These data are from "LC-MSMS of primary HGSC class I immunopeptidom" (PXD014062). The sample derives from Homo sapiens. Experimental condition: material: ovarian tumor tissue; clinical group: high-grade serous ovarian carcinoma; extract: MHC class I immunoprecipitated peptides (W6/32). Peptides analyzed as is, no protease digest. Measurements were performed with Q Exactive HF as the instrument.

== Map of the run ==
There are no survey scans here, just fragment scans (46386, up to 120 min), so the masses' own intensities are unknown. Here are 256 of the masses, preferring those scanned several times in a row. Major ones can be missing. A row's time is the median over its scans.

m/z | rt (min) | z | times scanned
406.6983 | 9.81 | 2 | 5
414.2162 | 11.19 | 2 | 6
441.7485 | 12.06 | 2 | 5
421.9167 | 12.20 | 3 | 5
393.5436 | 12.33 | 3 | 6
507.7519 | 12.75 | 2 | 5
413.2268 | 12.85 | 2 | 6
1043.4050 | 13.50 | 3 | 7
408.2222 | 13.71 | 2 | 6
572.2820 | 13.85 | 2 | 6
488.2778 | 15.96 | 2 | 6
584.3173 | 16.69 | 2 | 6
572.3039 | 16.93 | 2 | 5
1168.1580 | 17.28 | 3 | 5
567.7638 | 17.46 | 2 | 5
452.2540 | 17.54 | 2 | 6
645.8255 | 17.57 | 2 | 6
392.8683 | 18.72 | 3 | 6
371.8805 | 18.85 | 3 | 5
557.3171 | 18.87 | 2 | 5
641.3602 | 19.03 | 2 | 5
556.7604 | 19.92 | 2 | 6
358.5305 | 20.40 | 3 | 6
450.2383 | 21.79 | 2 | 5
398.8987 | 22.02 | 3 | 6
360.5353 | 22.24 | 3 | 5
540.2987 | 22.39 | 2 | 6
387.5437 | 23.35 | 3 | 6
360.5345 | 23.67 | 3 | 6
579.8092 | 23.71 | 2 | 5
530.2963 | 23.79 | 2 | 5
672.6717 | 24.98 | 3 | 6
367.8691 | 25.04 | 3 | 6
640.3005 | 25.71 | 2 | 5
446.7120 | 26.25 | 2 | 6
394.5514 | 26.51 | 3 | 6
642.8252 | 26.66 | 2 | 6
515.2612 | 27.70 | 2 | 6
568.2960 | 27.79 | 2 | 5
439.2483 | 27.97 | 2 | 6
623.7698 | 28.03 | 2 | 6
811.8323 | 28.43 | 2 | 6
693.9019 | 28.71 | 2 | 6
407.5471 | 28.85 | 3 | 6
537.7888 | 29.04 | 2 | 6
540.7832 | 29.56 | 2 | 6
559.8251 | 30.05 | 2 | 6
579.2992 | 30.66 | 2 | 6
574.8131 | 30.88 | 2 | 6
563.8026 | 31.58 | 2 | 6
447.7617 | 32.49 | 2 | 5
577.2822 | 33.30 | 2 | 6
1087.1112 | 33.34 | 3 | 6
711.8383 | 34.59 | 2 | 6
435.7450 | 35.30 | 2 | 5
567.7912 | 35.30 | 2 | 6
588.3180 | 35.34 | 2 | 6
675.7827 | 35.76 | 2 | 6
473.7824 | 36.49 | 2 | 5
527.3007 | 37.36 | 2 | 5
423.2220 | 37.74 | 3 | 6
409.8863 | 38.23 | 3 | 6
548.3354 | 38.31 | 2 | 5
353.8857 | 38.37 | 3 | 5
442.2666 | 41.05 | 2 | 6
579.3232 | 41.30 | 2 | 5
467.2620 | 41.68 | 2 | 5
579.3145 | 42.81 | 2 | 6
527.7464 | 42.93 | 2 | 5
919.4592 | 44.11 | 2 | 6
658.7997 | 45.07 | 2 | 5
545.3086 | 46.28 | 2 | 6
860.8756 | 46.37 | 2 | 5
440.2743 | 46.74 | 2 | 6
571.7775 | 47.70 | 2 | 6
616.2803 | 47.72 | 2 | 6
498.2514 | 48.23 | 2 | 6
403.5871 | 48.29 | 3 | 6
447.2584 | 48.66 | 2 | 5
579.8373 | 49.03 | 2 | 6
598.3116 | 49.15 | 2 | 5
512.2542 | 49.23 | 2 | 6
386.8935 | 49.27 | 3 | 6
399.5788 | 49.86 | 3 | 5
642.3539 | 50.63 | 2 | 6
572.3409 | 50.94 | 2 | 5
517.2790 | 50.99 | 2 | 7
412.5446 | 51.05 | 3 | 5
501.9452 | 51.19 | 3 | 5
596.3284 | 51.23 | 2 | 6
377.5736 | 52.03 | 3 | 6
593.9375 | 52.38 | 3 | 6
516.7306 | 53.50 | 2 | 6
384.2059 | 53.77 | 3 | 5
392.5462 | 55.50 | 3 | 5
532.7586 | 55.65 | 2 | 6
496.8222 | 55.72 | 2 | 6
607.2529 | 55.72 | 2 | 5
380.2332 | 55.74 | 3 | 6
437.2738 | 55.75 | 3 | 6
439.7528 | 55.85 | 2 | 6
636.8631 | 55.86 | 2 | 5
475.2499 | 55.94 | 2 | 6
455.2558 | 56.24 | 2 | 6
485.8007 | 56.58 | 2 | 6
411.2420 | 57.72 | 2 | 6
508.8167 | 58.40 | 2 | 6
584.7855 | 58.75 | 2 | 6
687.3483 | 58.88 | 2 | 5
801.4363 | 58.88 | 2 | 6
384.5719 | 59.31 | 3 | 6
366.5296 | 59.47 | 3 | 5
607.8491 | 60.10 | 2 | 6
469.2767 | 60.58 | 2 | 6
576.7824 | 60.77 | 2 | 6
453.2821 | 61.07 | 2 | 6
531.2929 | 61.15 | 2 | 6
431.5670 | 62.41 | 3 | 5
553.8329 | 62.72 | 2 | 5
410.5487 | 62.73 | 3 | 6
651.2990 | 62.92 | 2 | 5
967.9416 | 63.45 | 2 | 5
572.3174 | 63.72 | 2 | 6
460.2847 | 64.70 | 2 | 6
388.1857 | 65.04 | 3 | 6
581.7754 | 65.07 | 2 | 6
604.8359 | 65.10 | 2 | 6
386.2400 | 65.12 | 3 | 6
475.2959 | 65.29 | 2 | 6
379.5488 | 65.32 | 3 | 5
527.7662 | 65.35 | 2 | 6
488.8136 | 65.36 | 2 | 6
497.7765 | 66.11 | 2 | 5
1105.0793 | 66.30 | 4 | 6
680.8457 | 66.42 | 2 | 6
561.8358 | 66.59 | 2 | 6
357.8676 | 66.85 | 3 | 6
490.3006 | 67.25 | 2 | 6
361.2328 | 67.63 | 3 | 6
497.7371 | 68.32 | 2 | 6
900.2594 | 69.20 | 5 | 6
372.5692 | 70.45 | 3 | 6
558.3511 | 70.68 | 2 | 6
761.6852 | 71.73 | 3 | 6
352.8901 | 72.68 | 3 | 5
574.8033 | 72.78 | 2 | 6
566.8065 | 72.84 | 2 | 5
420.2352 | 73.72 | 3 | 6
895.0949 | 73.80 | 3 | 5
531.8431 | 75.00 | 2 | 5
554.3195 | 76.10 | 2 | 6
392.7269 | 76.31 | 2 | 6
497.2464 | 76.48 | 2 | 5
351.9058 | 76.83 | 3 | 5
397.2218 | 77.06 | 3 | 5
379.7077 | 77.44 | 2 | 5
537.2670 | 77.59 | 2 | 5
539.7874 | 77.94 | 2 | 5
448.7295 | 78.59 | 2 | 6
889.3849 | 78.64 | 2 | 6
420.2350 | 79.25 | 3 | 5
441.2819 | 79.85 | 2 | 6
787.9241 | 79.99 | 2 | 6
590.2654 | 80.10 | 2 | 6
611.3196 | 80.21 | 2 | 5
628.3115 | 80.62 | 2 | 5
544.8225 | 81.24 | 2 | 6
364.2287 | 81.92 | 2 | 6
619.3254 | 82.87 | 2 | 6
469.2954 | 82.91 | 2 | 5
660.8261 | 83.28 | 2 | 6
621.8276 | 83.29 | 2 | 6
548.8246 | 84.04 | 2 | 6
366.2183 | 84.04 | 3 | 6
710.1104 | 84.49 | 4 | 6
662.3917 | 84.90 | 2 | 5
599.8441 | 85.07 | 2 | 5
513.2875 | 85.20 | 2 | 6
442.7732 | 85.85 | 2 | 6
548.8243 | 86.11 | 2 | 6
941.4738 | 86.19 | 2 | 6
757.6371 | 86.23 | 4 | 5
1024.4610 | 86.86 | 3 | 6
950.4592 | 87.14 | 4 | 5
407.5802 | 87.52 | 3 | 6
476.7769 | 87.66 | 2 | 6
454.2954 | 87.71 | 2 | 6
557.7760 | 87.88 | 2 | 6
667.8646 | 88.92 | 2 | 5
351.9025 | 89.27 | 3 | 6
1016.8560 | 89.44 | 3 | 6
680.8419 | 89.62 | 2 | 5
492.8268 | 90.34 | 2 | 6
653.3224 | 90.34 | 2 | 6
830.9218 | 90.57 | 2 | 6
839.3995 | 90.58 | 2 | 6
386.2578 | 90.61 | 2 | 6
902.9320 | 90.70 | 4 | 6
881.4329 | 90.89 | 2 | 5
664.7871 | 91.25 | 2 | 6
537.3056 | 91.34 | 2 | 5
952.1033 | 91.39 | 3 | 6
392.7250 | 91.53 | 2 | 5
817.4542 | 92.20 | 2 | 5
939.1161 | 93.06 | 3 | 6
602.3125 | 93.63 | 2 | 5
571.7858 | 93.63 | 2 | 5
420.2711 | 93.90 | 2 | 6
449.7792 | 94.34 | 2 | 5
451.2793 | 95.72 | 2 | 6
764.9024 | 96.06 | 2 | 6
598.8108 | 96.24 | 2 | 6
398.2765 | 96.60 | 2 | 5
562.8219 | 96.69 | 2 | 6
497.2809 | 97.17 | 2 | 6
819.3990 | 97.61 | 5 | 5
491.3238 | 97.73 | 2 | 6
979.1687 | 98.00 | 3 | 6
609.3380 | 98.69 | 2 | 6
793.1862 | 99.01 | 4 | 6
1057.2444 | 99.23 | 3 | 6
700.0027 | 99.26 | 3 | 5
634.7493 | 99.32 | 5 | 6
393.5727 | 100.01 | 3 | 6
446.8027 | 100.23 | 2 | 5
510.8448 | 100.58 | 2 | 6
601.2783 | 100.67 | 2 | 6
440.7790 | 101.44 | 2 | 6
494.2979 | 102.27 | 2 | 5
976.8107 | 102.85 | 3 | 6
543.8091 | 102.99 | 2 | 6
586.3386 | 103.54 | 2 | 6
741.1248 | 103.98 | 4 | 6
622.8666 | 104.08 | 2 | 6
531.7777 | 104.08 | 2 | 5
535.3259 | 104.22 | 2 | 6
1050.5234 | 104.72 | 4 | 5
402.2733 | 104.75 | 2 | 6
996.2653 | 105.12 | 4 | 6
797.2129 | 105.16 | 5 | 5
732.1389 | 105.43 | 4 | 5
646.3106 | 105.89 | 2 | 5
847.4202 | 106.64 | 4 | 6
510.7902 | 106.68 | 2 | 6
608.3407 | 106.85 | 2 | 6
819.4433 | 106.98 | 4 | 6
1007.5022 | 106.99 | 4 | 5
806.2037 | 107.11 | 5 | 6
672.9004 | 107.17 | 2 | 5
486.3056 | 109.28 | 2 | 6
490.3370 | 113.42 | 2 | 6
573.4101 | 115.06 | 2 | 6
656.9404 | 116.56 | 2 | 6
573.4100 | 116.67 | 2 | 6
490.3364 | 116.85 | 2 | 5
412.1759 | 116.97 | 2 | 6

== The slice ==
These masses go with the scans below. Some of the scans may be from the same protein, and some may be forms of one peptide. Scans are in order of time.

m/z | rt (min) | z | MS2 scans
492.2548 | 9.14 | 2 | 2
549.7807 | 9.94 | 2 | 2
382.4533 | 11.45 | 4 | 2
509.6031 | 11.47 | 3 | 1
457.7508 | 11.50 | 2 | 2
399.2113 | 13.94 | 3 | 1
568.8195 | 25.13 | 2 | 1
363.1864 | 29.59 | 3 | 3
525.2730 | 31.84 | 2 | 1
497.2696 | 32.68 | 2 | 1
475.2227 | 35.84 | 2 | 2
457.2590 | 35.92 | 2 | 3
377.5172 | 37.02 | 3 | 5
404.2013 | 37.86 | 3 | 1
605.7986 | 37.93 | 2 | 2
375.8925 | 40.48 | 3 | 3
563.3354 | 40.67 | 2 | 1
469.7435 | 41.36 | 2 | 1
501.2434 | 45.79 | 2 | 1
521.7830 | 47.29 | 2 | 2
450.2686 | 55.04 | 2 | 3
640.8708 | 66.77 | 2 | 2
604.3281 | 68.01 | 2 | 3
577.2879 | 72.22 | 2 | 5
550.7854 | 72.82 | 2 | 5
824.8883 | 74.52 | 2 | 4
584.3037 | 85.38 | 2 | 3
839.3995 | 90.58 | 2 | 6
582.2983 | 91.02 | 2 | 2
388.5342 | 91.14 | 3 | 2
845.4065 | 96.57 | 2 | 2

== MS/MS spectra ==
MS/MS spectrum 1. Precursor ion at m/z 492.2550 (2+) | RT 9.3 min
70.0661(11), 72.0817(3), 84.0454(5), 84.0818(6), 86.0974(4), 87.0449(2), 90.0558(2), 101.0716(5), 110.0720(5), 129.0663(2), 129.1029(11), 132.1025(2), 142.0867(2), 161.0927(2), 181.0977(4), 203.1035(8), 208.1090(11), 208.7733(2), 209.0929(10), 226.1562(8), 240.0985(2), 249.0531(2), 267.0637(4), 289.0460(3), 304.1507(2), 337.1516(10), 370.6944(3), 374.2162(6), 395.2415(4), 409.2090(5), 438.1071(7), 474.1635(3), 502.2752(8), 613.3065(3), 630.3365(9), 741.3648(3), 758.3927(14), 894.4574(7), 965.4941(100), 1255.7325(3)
Suggested sequence: QPQQQRGAA, 0.99
Source protein: Heterogeneous nuclear ribonucleoprotein U (HNRNPU, Q00839)
Ion assignments: imm P = 70.0661; imm Q-NH3 = 84.0454; y1 = 90.0558; a1 = 101.0716; y2 = 161.0927; b2-H2O = 208.1090; b2-NH3 = 209.0929; b3-NH3 = 337.1516; y4 = 374.2162; y5 = 502.2752; y6-NH3 = 613.3065; y6 = 630.3365; y7-NH3 = 741.3648; y7 = 758.3927; b8 = 894.4574

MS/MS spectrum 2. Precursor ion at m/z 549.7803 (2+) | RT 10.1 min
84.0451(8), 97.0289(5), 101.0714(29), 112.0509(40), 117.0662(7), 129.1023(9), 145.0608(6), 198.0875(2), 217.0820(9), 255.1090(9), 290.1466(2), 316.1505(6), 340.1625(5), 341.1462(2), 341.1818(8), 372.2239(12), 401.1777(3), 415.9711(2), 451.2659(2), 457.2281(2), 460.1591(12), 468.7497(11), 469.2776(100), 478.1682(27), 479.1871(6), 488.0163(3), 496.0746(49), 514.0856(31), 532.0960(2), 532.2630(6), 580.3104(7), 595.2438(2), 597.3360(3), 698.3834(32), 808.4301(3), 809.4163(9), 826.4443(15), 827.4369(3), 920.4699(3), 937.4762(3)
Suggested sequence: GSQQTQPPQK, 0.99
Source protein: Poly(A) polymerase alpha (PAPOLA, P51003)
Ion assignments: imm Q-NH3 = 84.0451; imm Q = 101.0714; a2 = 117.0662; y1-H2O = 129.1023; b2 = 145.0608; b3-H2O = 255.1090; y6-NH3²⁺ = 341.1818; y3 = 372.2239; b4 = 401.1777; y4-H2O = 451.2659; y8-H2O²⁺ = 468.7497; y4 = 469.2776; y5-NH3 = 580.3104; y5 = 597.3360; y6 = 698.3834; y7-H2O = 808.4301; y7-NH3 = 809.4163; y7 = 826.4443; y8-NH3 = 937.4762

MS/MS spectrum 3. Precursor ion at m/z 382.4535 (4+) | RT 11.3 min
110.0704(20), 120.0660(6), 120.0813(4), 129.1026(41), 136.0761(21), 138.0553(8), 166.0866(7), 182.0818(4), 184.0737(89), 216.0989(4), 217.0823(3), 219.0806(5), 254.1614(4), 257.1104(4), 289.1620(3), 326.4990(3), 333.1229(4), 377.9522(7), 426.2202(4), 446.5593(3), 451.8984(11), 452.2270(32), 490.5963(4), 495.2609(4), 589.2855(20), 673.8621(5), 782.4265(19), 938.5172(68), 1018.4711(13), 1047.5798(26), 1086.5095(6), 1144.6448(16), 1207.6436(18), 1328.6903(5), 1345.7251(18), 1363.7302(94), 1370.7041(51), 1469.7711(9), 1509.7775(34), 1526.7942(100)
Suggested sequence: GVKRPREDHGRGY, 0.99
Source protein: Heterogeneous nuclear ribonucleoprotein U (HNRNPU, Q00839)
Ion assignments: imm H = 110.0704; a2 = 129.1026; imm Y = 136.0761; y1 = 182.0818; precursor-H2O⁴⁺ = 377.9522; y4 = 452.2270; y12³⁺ = 490.5963; y5 = 589.2855; b8 = 938.5172; y9 = 1086.5095; b12-NH3 = 1328.6903; b12 = 1345.7251; y11 = 1370.7041; y12 = 1469.7711; precursor = 1526.7942

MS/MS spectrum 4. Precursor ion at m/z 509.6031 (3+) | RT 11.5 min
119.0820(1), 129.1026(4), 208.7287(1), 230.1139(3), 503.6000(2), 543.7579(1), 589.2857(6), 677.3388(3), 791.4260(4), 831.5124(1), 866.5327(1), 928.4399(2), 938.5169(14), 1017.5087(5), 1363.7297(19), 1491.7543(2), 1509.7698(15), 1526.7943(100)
Suggested sequence: GVKRPREDHGRGY, 0.60
Source protein: Heterogeneous nuclear ribonucleoprotein U (HNRNPU, Q00839), if the peptide is right
Ion assignments: a2 = 129.1026; precursor-H2O³⁺ = 503.6000; y9²⁺ = 543.7579; y5 = 589.2857; y11-NH3²⁺ = 677.3388; b8 = 938.5169; precursor = 1526.7943

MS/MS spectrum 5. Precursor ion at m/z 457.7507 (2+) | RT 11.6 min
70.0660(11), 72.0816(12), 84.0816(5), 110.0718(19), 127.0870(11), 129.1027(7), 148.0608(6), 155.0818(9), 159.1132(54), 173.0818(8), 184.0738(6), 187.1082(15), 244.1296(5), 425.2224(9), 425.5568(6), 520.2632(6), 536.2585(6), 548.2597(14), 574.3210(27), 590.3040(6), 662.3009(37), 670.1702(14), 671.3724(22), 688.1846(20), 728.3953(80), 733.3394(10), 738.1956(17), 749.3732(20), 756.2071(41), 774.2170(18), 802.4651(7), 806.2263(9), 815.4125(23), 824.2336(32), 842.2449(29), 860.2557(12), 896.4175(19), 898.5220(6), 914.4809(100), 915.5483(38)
Suggested sequence: SVGPPSKDK, 0.90
Source protein: Nitric oxide synthase-interacting protein (NOSIP, Q9Y314)
Ion assignments: imm P = 70.0660; imm V = 72.0816; imm K-NH3 = 84.0816; y1-H2O = 129.1027; a2 = 159.1132; b2 = 187.1082; b3 = 244.1296; y5 = 574.3210; y6 = 671.3724; y7 = 728.3953

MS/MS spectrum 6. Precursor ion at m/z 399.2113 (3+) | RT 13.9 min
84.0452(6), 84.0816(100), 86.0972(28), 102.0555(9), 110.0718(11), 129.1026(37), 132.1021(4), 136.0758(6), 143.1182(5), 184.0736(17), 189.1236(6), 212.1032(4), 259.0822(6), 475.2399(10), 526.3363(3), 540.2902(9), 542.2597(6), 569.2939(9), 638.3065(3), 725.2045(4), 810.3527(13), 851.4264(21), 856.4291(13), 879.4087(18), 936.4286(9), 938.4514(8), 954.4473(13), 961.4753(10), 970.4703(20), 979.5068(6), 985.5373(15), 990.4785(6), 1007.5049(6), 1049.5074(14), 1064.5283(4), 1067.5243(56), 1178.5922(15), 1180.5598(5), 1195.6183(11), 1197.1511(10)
Suggested sequence: KPNSERTGHGL, 0.99
Source protein: Apoptosis-stimulating of p53 protein 1 (PPP1R13B, Q96KQ4)
Ion assignments: imm E-H2O = 84.0452; imm K-NH3 = 84.0816; imm L/I = 86.0972; imm E = 102.0555; imm H = 110.0718; y1 = 132.1021; y2 = 189.1236; y8 = 856.4291; y9 = 970.4703; a9 = 979.5068; b9-NH3 = 990.4785; b9 = 1007.5049; y10-H2O = 1049.5074; b10 = 1064.5283; y10 = 1067.5243; precursor = 1195.6183

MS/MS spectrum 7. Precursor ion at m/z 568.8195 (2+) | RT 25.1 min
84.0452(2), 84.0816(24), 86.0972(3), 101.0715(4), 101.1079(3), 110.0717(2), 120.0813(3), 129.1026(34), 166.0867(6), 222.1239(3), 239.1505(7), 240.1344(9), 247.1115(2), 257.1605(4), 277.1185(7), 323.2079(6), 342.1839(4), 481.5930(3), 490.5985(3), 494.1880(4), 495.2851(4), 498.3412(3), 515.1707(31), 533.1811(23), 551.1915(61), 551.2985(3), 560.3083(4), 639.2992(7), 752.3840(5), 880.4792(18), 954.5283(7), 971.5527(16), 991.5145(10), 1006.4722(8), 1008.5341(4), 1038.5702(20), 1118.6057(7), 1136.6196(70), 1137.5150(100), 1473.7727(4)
Suggested sequence: KQKISKEEF, 0.90 or KQLKDKTEF, 0.05
Source protein: Transcriptional adapter 1 (TADA1, Q96BN2)
Ion assignments (best match): imm E-H2O = 84.0452; imm K-NH3 = 84.0816; imm L/I = 86.0972; imm Q = 101.0715; a1 = 101.1079; imm F = 120.0813; y1 = 166.0867; b2-H2O = 239.1505; b2-NH3 = 240.1344; b2 = 257.1605; y2-H2O = 277.1185; b4 = 498.3412; precursor-NH3²⁺ = 560.3083; y5 = 639.2992; y6 = 752.3840; y7 = 880.4792; b8-NH3 = 954.5283; b8 = 971.5527; y8-NH3 = 991.5145; y8 = 1008.5341

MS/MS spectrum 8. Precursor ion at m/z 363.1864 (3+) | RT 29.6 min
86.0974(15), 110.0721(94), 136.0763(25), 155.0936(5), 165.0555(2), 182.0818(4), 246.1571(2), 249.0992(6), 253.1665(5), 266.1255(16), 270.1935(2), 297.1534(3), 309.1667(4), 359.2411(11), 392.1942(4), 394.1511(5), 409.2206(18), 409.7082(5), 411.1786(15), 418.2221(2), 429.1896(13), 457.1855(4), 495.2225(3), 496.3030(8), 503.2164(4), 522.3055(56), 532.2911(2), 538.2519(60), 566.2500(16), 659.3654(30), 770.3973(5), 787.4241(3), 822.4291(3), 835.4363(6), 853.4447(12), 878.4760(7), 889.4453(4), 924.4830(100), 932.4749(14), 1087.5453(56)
Suggested sequence: HQYHIRAY, 0.99
Source protein: Glutamine synthetase (GLUL, P15104)
Ion assignments: imm L/I = 86.0974; imm H = 110.0721; imm Y = 136.0763; y1 = 182.0818; b2-NH3 = 249.0992; b2 = 266.1255; internal IR = 270.1935; y3-NH3 = 392.1942; y3 = 409.2206; b6-NH3²⁺ = 409.7082; b3-H2O = 411.1786; b6²⁺ = 418.2221; b3 = 429.1896; y4 = 522.3055; a4 = 538.2519; b4 = 566.2500; y5 = 659.3654; y6 = 822.4291; b6 = 835.4363; b7-NH3 = 889.4453; precursor = 1087.5453

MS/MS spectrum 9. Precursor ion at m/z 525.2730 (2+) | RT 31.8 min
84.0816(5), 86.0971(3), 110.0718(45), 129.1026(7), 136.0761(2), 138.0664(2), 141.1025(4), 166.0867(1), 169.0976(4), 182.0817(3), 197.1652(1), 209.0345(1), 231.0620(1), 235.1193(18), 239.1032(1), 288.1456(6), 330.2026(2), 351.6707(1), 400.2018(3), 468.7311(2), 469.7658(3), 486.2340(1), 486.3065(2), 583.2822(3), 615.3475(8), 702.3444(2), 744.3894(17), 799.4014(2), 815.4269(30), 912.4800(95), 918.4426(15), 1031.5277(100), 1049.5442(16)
Suggested sequence: HPAEERPTL, 0.99
Source protein: Protocadherin-19 (PCDH19, Q8TAB3)
Ion assignments: imm L/I = 86.0971; imm H = 110.0718; internal PA-CO = 141.1025; internal PA = 169.0976; b2 = 235.1193; b3-H2O = 288.1456; y3 = 330.2026; b6-H2O²⁺ = 351.6707; internal AEER = 486.2340; y4 = 486.3065; internal PAEER = 583.2822; y5 = 615.3475; y6 = 744.3894; y7 = 815.4269; y8 = 912.4800; b8 = 918.4426; precursor = 1049.5442

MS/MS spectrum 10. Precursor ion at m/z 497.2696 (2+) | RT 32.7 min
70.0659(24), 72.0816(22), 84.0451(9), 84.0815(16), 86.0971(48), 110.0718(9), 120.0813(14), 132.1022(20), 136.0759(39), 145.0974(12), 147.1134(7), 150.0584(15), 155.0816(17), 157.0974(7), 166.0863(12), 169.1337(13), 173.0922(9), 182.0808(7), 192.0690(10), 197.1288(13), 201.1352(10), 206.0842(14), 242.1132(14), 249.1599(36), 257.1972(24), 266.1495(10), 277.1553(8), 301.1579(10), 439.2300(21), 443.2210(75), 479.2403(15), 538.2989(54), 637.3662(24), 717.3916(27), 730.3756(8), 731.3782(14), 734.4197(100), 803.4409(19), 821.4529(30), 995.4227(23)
Suggested sequence: ATSPVVYTR, 0.90
Source protein: Nuclear pore complex protein Nup153 (NUP153, P49790)
Ion assignments: imm P = 70.0659; imm V = 72.0816; imm Y = 136.0759; a2 = 145.0974; b2-H2O = 155.0816; internal PV-CO = 169.1337; b2 = 173.0922; internal PV = 197.1288; b3-H2O = 242.1132; y3 = 439.2300; y4 = 538.2989; y5 = 637.3662; y6-NH3 = 717.3916; y6 = 734.4197; y7-H2O = 803.4409; y7 = 821.4529

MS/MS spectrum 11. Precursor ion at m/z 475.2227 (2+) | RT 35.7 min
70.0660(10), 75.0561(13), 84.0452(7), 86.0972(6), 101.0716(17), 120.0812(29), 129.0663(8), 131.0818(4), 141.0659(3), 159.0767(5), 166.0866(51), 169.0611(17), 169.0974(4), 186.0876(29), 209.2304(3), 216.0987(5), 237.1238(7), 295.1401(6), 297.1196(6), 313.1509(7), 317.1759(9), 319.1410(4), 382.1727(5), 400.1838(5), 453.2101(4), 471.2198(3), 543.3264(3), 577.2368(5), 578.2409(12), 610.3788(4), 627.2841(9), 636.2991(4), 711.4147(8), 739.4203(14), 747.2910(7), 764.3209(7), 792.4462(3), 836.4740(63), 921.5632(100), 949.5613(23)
Suggested sequence: GQQPSQSAF, 0.99
Source protein: Nuclear pore complex protein Nup153 (NUP153, P49790)
Ion assignments: imm P = 70.0660; imm Q-NH3 = 84.0452; imm Q = 101.0716; imm F = 120.0812; y1 = 166.0866; b2-NH3 = 169.0611; b2 = 186.0876; y2 = 237.1238; internal QPS-H2O = 295.1401; b3-NH3 = 297.1196; internal QPS = 313.1509; internal PSQS = 400.1838; internal PSQSA = 471.2198; y6 = 636.2991

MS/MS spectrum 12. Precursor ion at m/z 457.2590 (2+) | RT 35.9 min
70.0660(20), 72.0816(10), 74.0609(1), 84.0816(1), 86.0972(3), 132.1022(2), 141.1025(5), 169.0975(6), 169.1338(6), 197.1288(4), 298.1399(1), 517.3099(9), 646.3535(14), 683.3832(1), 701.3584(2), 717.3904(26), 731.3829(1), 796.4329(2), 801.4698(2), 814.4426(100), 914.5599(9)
Suggested sequence: VPAEARTGL, 0.90 or VPEAQTRL, 0.10
Source protein: Large subunit GTPase 1 homolog (LSG1, Q9H089)
Ion assignments (best match): imm P = 70.0660; imm V = 72.0816; imm T = 74.0609; imm L/I = 86.0972; y1 = 132.1022; internal PA-CO = 141.1025; internal PA = 169.0975; a2 = 169.1338; b2 = 197.1288; internal PAE = 298.1399; y5 = 517.3099; y6 = 646.3535; y7 = 717.3904; y8-H2O = 796.4329; y8 = 814.4426

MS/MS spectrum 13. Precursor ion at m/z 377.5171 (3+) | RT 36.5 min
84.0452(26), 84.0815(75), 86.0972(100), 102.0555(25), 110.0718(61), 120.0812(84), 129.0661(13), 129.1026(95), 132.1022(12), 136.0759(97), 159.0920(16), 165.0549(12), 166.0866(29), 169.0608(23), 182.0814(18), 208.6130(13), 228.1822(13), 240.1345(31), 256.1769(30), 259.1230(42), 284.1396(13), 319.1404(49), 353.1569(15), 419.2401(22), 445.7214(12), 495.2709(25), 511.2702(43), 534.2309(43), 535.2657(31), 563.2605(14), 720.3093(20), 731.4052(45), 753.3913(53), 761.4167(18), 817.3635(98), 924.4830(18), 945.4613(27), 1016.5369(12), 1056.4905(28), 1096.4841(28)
Suggested sequence: GQKPWSQHY, 0.99
Source protein: Heterogeneous nuclear ribonucleoprotein U (HNRNPU, Q00839)
Ion assignments: imm Q-NH3 = 84.0452; imm K-NH3 = 84.0815; imm H = 110.0718; imm Y = 136.0759; imm W = 159.0920; b2-NH3 = 169.0608; y1 = 182.0814; y2 = 319.1404; internal SQH = 353.1569; y4 = 534.2309; y5 = 720.3093; y6 = 817.3635; y7 = 945.4613; y8-NH3 = 1056.4905

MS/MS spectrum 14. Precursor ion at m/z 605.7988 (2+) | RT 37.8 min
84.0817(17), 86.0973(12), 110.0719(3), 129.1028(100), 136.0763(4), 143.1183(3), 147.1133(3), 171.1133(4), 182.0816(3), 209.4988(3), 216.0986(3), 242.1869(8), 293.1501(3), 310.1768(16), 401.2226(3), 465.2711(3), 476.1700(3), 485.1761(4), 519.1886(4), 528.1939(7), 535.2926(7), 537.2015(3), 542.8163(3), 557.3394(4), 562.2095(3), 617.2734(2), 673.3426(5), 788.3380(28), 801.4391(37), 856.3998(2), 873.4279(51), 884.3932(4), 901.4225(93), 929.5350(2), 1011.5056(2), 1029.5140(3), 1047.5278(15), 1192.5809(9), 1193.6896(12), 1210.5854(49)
Suggested sequence: AMREENGLKY, 0.90
Source protein: Glutamine synthetase (GLUL, P15104)
Ion assignments: imm K-NH3 = 84.0817; imm L/I = 86.0973; imm Y = 136.0763; y1 = 182.0816; y2-NH3 = 293.1501; y2 = 310.1768; b5 = 617.2734; b7 = 788.3380; a8 = 873.4279; b8-NH3 = 884.3932; b8 = 901.4225; b9-H2O = 1011.5056; b9 = 1029.5140; precursor = 1210.5854

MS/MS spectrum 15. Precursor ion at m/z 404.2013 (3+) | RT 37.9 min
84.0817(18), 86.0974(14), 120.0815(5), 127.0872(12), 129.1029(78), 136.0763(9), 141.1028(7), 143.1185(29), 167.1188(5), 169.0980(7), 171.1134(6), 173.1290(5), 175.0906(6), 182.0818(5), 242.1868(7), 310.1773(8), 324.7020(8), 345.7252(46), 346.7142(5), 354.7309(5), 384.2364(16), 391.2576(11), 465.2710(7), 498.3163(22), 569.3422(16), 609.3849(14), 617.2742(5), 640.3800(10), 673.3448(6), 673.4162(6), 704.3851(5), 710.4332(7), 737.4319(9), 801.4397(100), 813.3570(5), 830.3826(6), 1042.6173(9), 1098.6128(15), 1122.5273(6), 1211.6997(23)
Same neutral mass as scan 14, in a different charge state and at about the same time. The peaks in common include scan 14's b5, y1 and y2.
Suggested sequence: AMREENGLKY, 0.90
Source protein: Glutamine synthetase (GLUL, P15104)
Ion assignments: imm K-NH3 = 84.0817; imm L/I = 86.0974; imm Y = 136.0763; a2 = 175.0906; y1 = 182.0818; y2 = 310.1773; b5 = 617.2742; y9-NH3 = 1122.5273

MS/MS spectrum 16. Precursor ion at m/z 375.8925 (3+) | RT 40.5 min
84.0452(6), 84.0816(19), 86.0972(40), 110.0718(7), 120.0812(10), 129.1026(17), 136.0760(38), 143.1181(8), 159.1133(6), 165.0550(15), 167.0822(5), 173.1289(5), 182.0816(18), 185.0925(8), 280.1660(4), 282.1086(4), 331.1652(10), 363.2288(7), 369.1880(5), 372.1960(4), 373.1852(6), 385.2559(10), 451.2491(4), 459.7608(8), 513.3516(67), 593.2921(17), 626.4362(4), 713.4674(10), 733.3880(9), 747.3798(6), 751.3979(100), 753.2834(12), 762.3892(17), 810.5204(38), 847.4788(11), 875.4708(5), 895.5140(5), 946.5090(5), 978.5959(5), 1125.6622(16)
Suggested sequence: VTDPSIPIRK, 0.90
Source protein: ETS-related transcription factor Elf-4 (ELF4, Q99607)
Ion assignments: imm K-NH3 = 84.0816; imm L/I = 86.0972; y1-H2O = 129.1026; a2 = 173.1289; y4 = 513.3516; y5 = 626.4362; y6 = 713.4674; y7 = 810.5204; precursor = 1125.6622

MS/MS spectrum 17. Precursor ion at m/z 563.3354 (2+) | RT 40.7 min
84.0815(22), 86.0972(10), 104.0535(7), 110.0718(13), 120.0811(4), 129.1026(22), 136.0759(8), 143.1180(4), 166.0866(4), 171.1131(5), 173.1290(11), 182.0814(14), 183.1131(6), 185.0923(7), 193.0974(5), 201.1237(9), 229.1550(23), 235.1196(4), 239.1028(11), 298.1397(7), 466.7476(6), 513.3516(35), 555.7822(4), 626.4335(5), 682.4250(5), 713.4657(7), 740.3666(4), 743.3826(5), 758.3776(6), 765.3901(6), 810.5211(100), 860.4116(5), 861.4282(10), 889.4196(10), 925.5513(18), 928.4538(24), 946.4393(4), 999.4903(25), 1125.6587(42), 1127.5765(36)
The same neutral mass as scan 16, in a different charge state and at about the same time. The peaks in common include scan 16's y4, y5, y6 and y7.
Suggested sequence: VTDPSIPIRK, 0.99
Source protein: ETS-related transcription factor Elf-4 (ELF4, Q99607)
Ion assignments: imm K-NH3 = 84.0815; imm L/I = 86.0972; y1-H2O = 129.1026; a2 = 173.1290; b2-H2O = 183.1131; b2 = 201.1237; b3-H2O = 298.1397; y4 = 513.3516; y5 = 626.4335; y6 = 713.4657; y7 = 810.5211; y8 = 925.5513; precursor = 1125.6587

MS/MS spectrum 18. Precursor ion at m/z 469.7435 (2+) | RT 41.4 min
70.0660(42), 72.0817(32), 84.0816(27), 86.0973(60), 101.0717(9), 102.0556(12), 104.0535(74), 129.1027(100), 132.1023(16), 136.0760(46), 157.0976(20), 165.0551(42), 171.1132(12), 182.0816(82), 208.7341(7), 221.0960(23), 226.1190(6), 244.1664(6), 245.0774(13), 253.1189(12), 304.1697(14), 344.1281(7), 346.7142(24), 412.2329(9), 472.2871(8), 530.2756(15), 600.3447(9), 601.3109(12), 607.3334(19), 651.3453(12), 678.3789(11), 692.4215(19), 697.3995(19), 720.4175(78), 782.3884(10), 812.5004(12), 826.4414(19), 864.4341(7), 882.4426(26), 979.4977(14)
Suggested sequence: GVMNKGVAY, 0.99
Source protein: Apoptosis-stimulating of p53 protein 1 (PPP1R13B, Q96KQ4)
Ion assignments: imm V = 72.0817; imm K-NH3 = 84.0816; imm M = 104.0535; a2 = 129.1027; imm Y = 136.0760; b2 = 157.0976; internal VA = 171.1132; y1 = 182.0816; y2 = 253.1189; b5 = 530.2756; y6 = 651.3453; y7 = 782.3884; y8-NH3 = 864.4341

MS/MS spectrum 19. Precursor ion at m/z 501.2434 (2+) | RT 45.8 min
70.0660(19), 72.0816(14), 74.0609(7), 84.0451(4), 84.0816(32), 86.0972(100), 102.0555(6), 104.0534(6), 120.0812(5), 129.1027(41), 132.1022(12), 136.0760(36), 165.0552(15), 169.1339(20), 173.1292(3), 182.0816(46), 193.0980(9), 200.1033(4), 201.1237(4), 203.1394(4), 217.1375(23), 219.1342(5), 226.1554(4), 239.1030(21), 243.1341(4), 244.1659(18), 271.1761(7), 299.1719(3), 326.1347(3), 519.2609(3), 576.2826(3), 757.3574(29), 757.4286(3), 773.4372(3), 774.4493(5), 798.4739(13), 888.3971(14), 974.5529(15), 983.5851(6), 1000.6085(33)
Suggested sequence: IMKAMTSGY, 0.99
Source protein: Terminal nucleotidyltransferase 4A (TENT4A, Q5XG87)
Ion assignments: imm T = 74.0609; imm K-NH3 = 84.0816; imm L/I = 86.0972; imm M = 104.0534; imm Y = 136.0760; y1 = 182.0816; a2 = 217.1375; y2 = 239.1030; y3 = 326.1347; y7 = 757.3574; y8 = 888.3971

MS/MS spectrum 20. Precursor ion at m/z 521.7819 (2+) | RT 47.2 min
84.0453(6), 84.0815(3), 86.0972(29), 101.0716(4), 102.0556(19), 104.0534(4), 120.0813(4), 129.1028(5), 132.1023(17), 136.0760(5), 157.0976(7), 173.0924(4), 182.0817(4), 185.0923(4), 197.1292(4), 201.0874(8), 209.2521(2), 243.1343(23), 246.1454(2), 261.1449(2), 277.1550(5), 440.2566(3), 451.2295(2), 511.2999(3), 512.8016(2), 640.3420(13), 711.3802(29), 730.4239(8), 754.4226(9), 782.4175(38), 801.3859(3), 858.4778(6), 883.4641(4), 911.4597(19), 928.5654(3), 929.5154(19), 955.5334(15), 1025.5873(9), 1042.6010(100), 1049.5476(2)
Suggested sequence: SPRAVEAAEL, 0.99
Source protein: Uroporphyrinogen-III synthase (Mgu, P10746)
Ion assignments: imm E-H2O = 84.0453; imm L/I = 86.0972; imm E = 102.0556; y1 = 132.1023; a2 = 157.0976; internal EA-CO = 173.0924; b2 = 185.0923; internal EA = 201.0874; y2-H2O = 243.1343; y2 = 261.1449; b5 = 511.2999; b6 = 640.3420; b7 = 711.3802; a8 = 754.4226; b8 = 782.4175; y8 = 858.4778; a9 = 883.4641; b9 = 911.4597

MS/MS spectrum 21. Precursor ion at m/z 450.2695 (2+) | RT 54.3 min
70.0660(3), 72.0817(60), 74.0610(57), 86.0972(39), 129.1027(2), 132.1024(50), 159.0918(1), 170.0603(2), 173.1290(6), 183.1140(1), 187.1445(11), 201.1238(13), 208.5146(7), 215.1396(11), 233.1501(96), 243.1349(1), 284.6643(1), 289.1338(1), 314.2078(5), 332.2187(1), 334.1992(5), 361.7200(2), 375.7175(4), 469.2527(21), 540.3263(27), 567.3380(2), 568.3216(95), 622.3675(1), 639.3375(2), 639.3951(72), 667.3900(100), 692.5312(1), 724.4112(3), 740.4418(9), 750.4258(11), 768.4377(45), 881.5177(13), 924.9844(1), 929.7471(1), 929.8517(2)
Suggested sequence: RPSGAVVTL, 0.98
Source protein: Nitric oxide synthase-interacting protein (NOSIP, Q9Y314)
Ion assignments: imm P = 70.0660; imm V = 72.0817; imm T = 74.0610; imm L/I = 86.0972; y1 = 132.1024; internal VT-CO = 173.1290; internal VT-H2O = 183.1140; internal VT = 201.1238; y2-H2O = 215.1396; y2 = 233.1501; b6²⁺ = 284.6643; y3-H2O = 314.2078; y3 = 332.2187; b7²⁺ = 334.1992; b8-H2O²⁺ = 375.7175; b5 = 469.2527; a6 = 540.3263; b6 = 568.3216; a7 = 639.3951; b7 = 667.3900; a8 = 740.4418; b8-H2O = 750.4258; b8 = 768.4377

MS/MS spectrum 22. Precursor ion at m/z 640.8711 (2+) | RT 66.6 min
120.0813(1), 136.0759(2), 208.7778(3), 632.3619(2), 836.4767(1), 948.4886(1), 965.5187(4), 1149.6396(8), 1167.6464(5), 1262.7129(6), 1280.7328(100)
Suggested sequence: no peptide assigned

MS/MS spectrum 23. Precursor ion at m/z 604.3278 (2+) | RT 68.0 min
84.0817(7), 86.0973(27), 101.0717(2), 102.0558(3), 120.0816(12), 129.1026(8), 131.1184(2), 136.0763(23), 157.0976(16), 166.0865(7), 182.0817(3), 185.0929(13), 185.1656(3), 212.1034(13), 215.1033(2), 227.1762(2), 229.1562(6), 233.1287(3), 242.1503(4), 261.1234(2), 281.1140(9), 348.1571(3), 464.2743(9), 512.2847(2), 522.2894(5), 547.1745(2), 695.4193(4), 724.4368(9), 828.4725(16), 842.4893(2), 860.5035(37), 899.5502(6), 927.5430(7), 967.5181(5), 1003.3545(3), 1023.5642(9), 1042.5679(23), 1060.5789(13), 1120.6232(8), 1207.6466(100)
Suggested sequence: SPYPRVKVDF, 0.99
Source protein: Glutamine-dependent NAD(+) synthetase (NADSYN1, Q6IA69)
Ion assignments: imm K-NH3 = 84.0817; imm F = 120.0816; imm Y = 136.0763; a2 = 157.0976; y1 = 166.0865; b2 = 185.0929; internal VD = 215.1033; internal PY-CO = 233.1287; internal PY = 261.1234; y2 = 281.1140; b3 = 348.1571; b8²⁺ = 464.2743; y8²⁺ = 512.2847; internal PRVKVD = 695.4193; b7 = 828.4725; y7-H2O = 842.4893; y7 = 860.5035; a8 = 899.5502; b8 = 927.5430; y8 = 1023.5642; b9 = 1042.5679; y9 = 1120.6232; precursor = 1207.6466

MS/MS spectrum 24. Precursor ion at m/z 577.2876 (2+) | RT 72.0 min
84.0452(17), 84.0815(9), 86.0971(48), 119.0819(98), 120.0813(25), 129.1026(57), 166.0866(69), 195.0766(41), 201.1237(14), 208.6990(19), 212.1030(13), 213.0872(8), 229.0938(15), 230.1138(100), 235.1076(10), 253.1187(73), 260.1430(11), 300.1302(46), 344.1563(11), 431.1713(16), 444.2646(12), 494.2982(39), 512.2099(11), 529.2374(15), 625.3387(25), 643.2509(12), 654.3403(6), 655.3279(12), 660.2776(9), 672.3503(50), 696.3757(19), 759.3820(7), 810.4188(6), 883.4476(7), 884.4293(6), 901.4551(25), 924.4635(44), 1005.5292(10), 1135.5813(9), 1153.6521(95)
Suggested sequence: TQNNAMKISF, 0.99
Source protein: U1 small nuclear ribonucleoprotein A (SNRPA, P09012)
Ion assignments: imm Q-NH3 = 84.0452; imm K-NH3 = 84.0815; imm L/I = 86.0971; imm F = 120.0813; y1 = 166.0866; internal IS = 201.1237; b2-H2O = 212.1030; b2-NH3 = 213.0872; internal NN = 229.0938; b2 = 230.1138; y2-H2O = 235.1076; y2 = 253.1187; internal MK = 260.1430; internal NNA = 300.1302; b3 = 344.1563; internal NNAM = 431.1713; internal AMKI = 444.2646; y4 = 494.2982; b5-NH3 = 512.2099; b5 = 529.2374; y5 = 625.3387; b6-NH3 = 643.2509; b6 = 660.2776; y6 = 696.3757; y7 = 810.4188; b8-H2O = 883.4476; b8-NH3 = 884.4293; b8 = 901.4551; y8 = 924.4635

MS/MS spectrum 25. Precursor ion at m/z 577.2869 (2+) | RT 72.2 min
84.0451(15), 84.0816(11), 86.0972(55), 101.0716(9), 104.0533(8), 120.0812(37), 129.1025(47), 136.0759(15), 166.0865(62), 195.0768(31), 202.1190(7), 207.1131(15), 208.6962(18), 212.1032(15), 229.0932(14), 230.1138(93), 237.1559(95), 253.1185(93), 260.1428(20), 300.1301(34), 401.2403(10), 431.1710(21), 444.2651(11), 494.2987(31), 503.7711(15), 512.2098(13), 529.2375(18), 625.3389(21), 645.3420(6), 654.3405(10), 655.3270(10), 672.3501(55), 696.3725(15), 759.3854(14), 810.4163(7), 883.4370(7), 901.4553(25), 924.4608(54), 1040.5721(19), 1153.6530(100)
Same precursor as scan 24 and at about the same time. The peaks in common include scan 24's b8, y1, y2, y4, y5, y6, y7 and y8.
Suggested sequence: TQNNAMKISF, 0.99
Source protein: U1 small nuclear ribonucleoprotein A (SNRPA, P09012)
Ion assignments: imm Q-NH3 = 84.0451; imm K-NH3 = 84.0816; imm L/I = 86.0972; imm Q = 101.0716; imm M = 104.0533; imm F = 120.0812; y1 = 166.0865; a2 = 202.1190; b2-H2O = 212.1032; internal NN = 229.0932; b2 = 230.1138; y2 = 253.1185; internal MK = 260.1428; internal NNA = 300.1301; internal NNAM = 431.1710; internal AMKI = 444.2651; y4 = 494.2987; b5-NH3 = 512.2098; b5 = 529.2375; y5 = 625.3389; y6 = 696.3725; y7 = 810.4163; b8 = 901.4553; y8 = 924.4608

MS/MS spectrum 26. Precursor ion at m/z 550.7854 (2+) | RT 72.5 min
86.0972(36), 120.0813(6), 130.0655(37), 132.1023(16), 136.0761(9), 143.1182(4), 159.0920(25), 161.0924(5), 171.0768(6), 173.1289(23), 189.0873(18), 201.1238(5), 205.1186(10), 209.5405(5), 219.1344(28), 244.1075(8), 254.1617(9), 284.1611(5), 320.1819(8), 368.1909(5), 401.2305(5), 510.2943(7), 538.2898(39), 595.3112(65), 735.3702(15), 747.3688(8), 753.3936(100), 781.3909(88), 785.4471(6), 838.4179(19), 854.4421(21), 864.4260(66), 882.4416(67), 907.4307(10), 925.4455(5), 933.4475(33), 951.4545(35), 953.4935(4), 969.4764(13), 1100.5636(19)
Suggested sequence: RPFHGWTSL, 0.99
Source protein: Mannosyl-oligosaccharide glucosidase (MOGS, Q13724)
Ion assignments: imm L/I = 86.0972; imm F = 120.0813; y1 = 132.1023; imm W = 159.0920; internal TS-CO = 161.0924; internal TS-H2O = 171.0768; internal TS = 189.0873; y2-H2O = 201.1238; y2 = 219.1344; internal GW = 244.1075; b2 = 254.1617; y3 = 320.1819; b3 = 401.2305; a4 = 510.2943; b4 = 538.2898; b5 = 595.3112; a6 = 753.3936; b6 = 781.3909; a7 = 854.4421; b7-H2O = 864.4260; b7 = 882.4416; b8-H2O = 951.4545; b8 = 969.4764; precursor = 1100.5636

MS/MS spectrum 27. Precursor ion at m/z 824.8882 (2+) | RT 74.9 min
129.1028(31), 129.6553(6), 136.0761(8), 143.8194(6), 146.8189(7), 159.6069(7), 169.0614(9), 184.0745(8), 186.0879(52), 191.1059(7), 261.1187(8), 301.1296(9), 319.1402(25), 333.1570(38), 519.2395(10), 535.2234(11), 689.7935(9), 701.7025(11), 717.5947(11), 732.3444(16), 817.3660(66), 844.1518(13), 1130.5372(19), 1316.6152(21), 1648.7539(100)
Suggested sequence: GQFWGQKPWSQHY, 0.90
Source protein: Heterogeneous nuclear ribonucleoprotein U (HNRNPU, Q00839)
Ion assignments: imm Y = 136.0761; b2-NH3 = 169.0614; b2 = 186.0879; y2-H2O = 301.1296; y2 = 319.1402; b3 = 333.1570; b4 = 519.2395; y11²⁺ = 732.3444; y6 = 817.3660; y9 = 1130.5372; y10 = 1316.6152

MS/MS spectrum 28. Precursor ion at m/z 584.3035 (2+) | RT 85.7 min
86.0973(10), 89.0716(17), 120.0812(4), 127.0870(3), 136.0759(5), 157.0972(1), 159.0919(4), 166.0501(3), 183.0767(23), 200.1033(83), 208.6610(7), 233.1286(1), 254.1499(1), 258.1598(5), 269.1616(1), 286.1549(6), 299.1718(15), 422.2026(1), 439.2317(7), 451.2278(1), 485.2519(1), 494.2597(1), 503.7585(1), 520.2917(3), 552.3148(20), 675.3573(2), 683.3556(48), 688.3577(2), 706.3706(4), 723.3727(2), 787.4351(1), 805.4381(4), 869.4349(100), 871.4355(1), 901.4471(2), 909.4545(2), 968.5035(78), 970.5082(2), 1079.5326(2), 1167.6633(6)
Suggested sequence: AQVWMITRY, 0.99
Source protein: BOS complex subunit TMEM147 (TMEM147, Q9BVK8)
Ion assignments: imm L/I = 86.0973; imm Y = 136.0759; imm W = 159.0919; b2-NH3 = 183.0767; b2 = 200.1033; internal VW-CO = 258.1598; internal VW = 286.1549; b3 = 299.1718; y3-NH3 = 422.2026; y3 = 439.2317; b4 = 485.2519; y4 = 552.3148; y5 = 683.3556; y6 = 869.4349; y7 = 968.5035; y8-NH3 = 1079.5326

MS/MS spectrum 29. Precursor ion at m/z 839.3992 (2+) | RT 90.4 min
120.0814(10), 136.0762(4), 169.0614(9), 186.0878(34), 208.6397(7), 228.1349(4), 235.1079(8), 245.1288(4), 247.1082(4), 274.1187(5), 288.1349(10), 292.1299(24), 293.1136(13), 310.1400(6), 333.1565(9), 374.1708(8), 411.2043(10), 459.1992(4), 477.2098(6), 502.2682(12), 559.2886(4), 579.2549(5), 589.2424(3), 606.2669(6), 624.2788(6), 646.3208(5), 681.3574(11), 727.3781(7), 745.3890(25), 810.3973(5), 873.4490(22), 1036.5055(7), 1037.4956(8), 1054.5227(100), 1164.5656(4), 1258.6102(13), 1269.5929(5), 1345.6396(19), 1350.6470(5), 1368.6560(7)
Suggested sequence: unknown

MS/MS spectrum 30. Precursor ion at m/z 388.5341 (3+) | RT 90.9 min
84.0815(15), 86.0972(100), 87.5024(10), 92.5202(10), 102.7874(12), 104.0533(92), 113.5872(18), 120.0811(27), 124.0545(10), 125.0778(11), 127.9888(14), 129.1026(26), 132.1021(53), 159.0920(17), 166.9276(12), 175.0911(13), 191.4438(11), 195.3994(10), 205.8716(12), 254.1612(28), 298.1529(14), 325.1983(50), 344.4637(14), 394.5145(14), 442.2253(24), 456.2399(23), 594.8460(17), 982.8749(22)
Suggested sequence: RPAMWKMML, 0.95
Source protein: Protein argonaute-3 (AGO3, Q9H9G7) (or a close relative)
Ion assignments: imm K-NH3 = 84.0815; imm L/I = 86.0972; imm M = 104.0533; y1 = 132.1021; imm W = 159.0920; b2 = 254.1612; b3 = 325.1983; b7-H2O²⁺ = 442.2253; b4 = 456.2399

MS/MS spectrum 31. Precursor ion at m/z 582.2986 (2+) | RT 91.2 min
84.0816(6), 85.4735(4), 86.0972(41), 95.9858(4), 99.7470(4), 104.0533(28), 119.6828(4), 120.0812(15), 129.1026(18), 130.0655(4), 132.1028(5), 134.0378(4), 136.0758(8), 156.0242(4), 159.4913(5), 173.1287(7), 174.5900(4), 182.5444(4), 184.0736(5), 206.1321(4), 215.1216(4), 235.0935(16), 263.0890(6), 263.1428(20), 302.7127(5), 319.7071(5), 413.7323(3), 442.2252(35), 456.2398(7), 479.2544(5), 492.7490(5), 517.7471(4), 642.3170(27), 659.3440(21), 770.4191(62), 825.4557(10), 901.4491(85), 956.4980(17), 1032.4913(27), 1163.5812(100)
Suggested sequence: RPAMWKMML, 0.99
Source protein: Protein argonaute-3 (AGO3, Q9H9G7) (or a close relative)
Ion assignments: imm K-NH3 = 84.0816; imm L/I = 86.0972; imm M = 104.0533; y1 = 132.1028; internal MM-CO = 235.0935; internal MM = 263.0890; y2 = 263.1428; b7-H2O²⁺ = 442.2252; b4 = 456.2398; b5 = 642.3170; b6 = 770.4191; b7 = 901.4491; b8 = 1032.4913

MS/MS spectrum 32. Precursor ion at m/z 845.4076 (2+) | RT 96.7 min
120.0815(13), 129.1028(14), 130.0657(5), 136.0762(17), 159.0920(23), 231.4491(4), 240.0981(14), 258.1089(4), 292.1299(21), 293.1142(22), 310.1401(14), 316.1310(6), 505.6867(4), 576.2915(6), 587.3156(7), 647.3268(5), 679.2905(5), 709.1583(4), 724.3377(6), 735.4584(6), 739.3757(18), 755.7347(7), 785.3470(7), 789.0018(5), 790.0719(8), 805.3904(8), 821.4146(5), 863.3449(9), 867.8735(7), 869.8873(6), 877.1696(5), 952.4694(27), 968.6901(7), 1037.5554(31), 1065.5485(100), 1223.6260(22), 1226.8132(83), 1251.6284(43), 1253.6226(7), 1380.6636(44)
Suggested sequence: RQYQATGFLWEQY, 0.99
Source protein: Mannosyl-oligosaccharide glucosidase (MOGS, Q13724)
Ion assignments: imm F = 120.0815; imm Y = 136.0762; imm W = 159.0920; internal EQ-H2O = 240.0981; internal EQ = 258.1089; y2-H2O = 292.1299; y2-NH3 = 293.1142; y2 = 310.1401; internal WE = 316.1310; b4 = 576.2915; b5 = 647.3268; b7 = 805.3904; b8 = 952.4694; a9 = 1037.5554; b9 = 1065.5485; a10 = 1223.6260; b10 = 1251.6284; b11 = 1380.6636

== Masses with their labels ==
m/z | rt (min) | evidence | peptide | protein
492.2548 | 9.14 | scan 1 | QPQQQRGAA | HNRNPU
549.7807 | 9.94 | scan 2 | GSQQTQPPQK | PAPOLA
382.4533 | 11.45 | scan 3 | GVKRPREDHGRGY | HNRNPU
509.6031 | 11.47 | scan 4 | GVKRPREDHGRGY (uncertain) | HNRNPU, if the peptide is right
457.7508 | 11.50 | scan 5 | SVGPPSKDK | NOSIP
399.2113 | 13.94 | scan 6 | KPNSERTGHGL | PPP1R13B
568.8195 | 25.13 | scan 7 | KQKISKEEF | TADA1
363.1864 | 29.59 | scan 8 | HQYHIRAY | GLUL
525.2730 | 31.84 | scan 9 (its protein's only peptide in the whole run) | HPAEERPTL | PCDH19 (rests on one peptide)
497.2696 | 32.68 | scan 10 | ATSPVVYTR | NUP153
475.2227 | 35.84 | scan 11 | GQQPSQSAF | NUP153
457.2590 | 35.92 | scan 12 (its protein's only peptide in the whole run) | VPAEARTGL | LSG1 (rests on one peptide)
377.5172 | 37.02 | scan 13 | GQKPWSQHY | HNRNPU
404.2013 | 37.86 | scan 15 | AMREENGLKY | GLUL
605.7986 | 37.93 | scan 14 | AMREENGLKY | GLUL
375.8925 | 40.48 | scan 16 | VTDPSIPIRK | ELF4
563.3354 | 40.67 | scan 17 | VTDPSIPIRK | ELF4
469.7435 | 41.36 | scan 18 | GVMNKGVAY | PPP1R13B
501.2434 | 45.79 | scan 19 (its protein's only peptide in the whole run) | IMKAMTSGY | TENT4A (rests on one peptide)
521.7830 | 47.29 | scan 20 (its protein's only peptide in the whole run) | SPRAVEAAEL | Mgu (rests on one peptide)
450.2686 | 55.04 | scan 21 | RPSGAVVTL | NOSIP
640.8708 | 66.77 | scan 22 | unknown | -
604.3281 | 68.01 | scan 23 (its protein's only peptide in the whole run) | SPYPRVKVDF | NADSYN1 (rests on one peptide)
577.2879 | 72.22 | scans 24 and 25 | TQNNAMKISF | SNRPA
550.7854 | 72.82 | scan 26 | RPFHGWTSL | MOGS
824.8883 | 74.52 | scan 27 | GQFWGQKPWSQHY | HNRNPU
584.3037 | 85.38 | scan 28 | AQVWMITRY | TMEM147
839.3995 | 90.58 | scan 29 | unknown | -
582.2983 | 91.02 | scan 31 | RPAMWKMML | AGO3 (or a close relative)
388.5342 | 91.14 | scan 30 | RPAMWKMML | AGO3 (or a close relative)
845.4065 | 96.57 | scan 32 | RQYQATGFLWEQY | MOGS

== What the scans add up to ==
- Scans 1, 3, 13 and 27: 4 peptides of Heterogeneous nuclear ribonucleoprotein U (HNRNPU, Q00839). These scans cover residues 172-180, 245-257 and 808-820 of its 825 residues. Scan 4 may belong here too.
- Scans 5 and 21: 2 peptides of Nitric oxide synthase-interacting protein (NOSIP, Q9Y314). These scans cover residues 147-155 and 240-248 of its 301 residues.
- Scans 6 and 18: 2 peptides of Apoptosis-stimulating of p53 protein 1 (PPP1R13B, Q96KQ4). These scans cover residues 872-882 and 1017-1025 of its 1090 residues.
- Scans 8, 14 and 15: 2 peptides of Glutamine synthetase (GLUL, P15104). These scans cover residues 260-269 and 281-288 of its 373 residues.
- Scans 10 and 11: 2 peptides of Nuclear pore complex protein Nup153 (NUP153, P49790). These scans cover residues 631-639 and 1375-1383 of its 1475 residues.
- Scans 26 and 32: 2 peptides of Mannosyl-oligosaccharide glucosidase (MOGS, Q13724). These scans cover residues 797-809 and 820-828 of its 837 residues.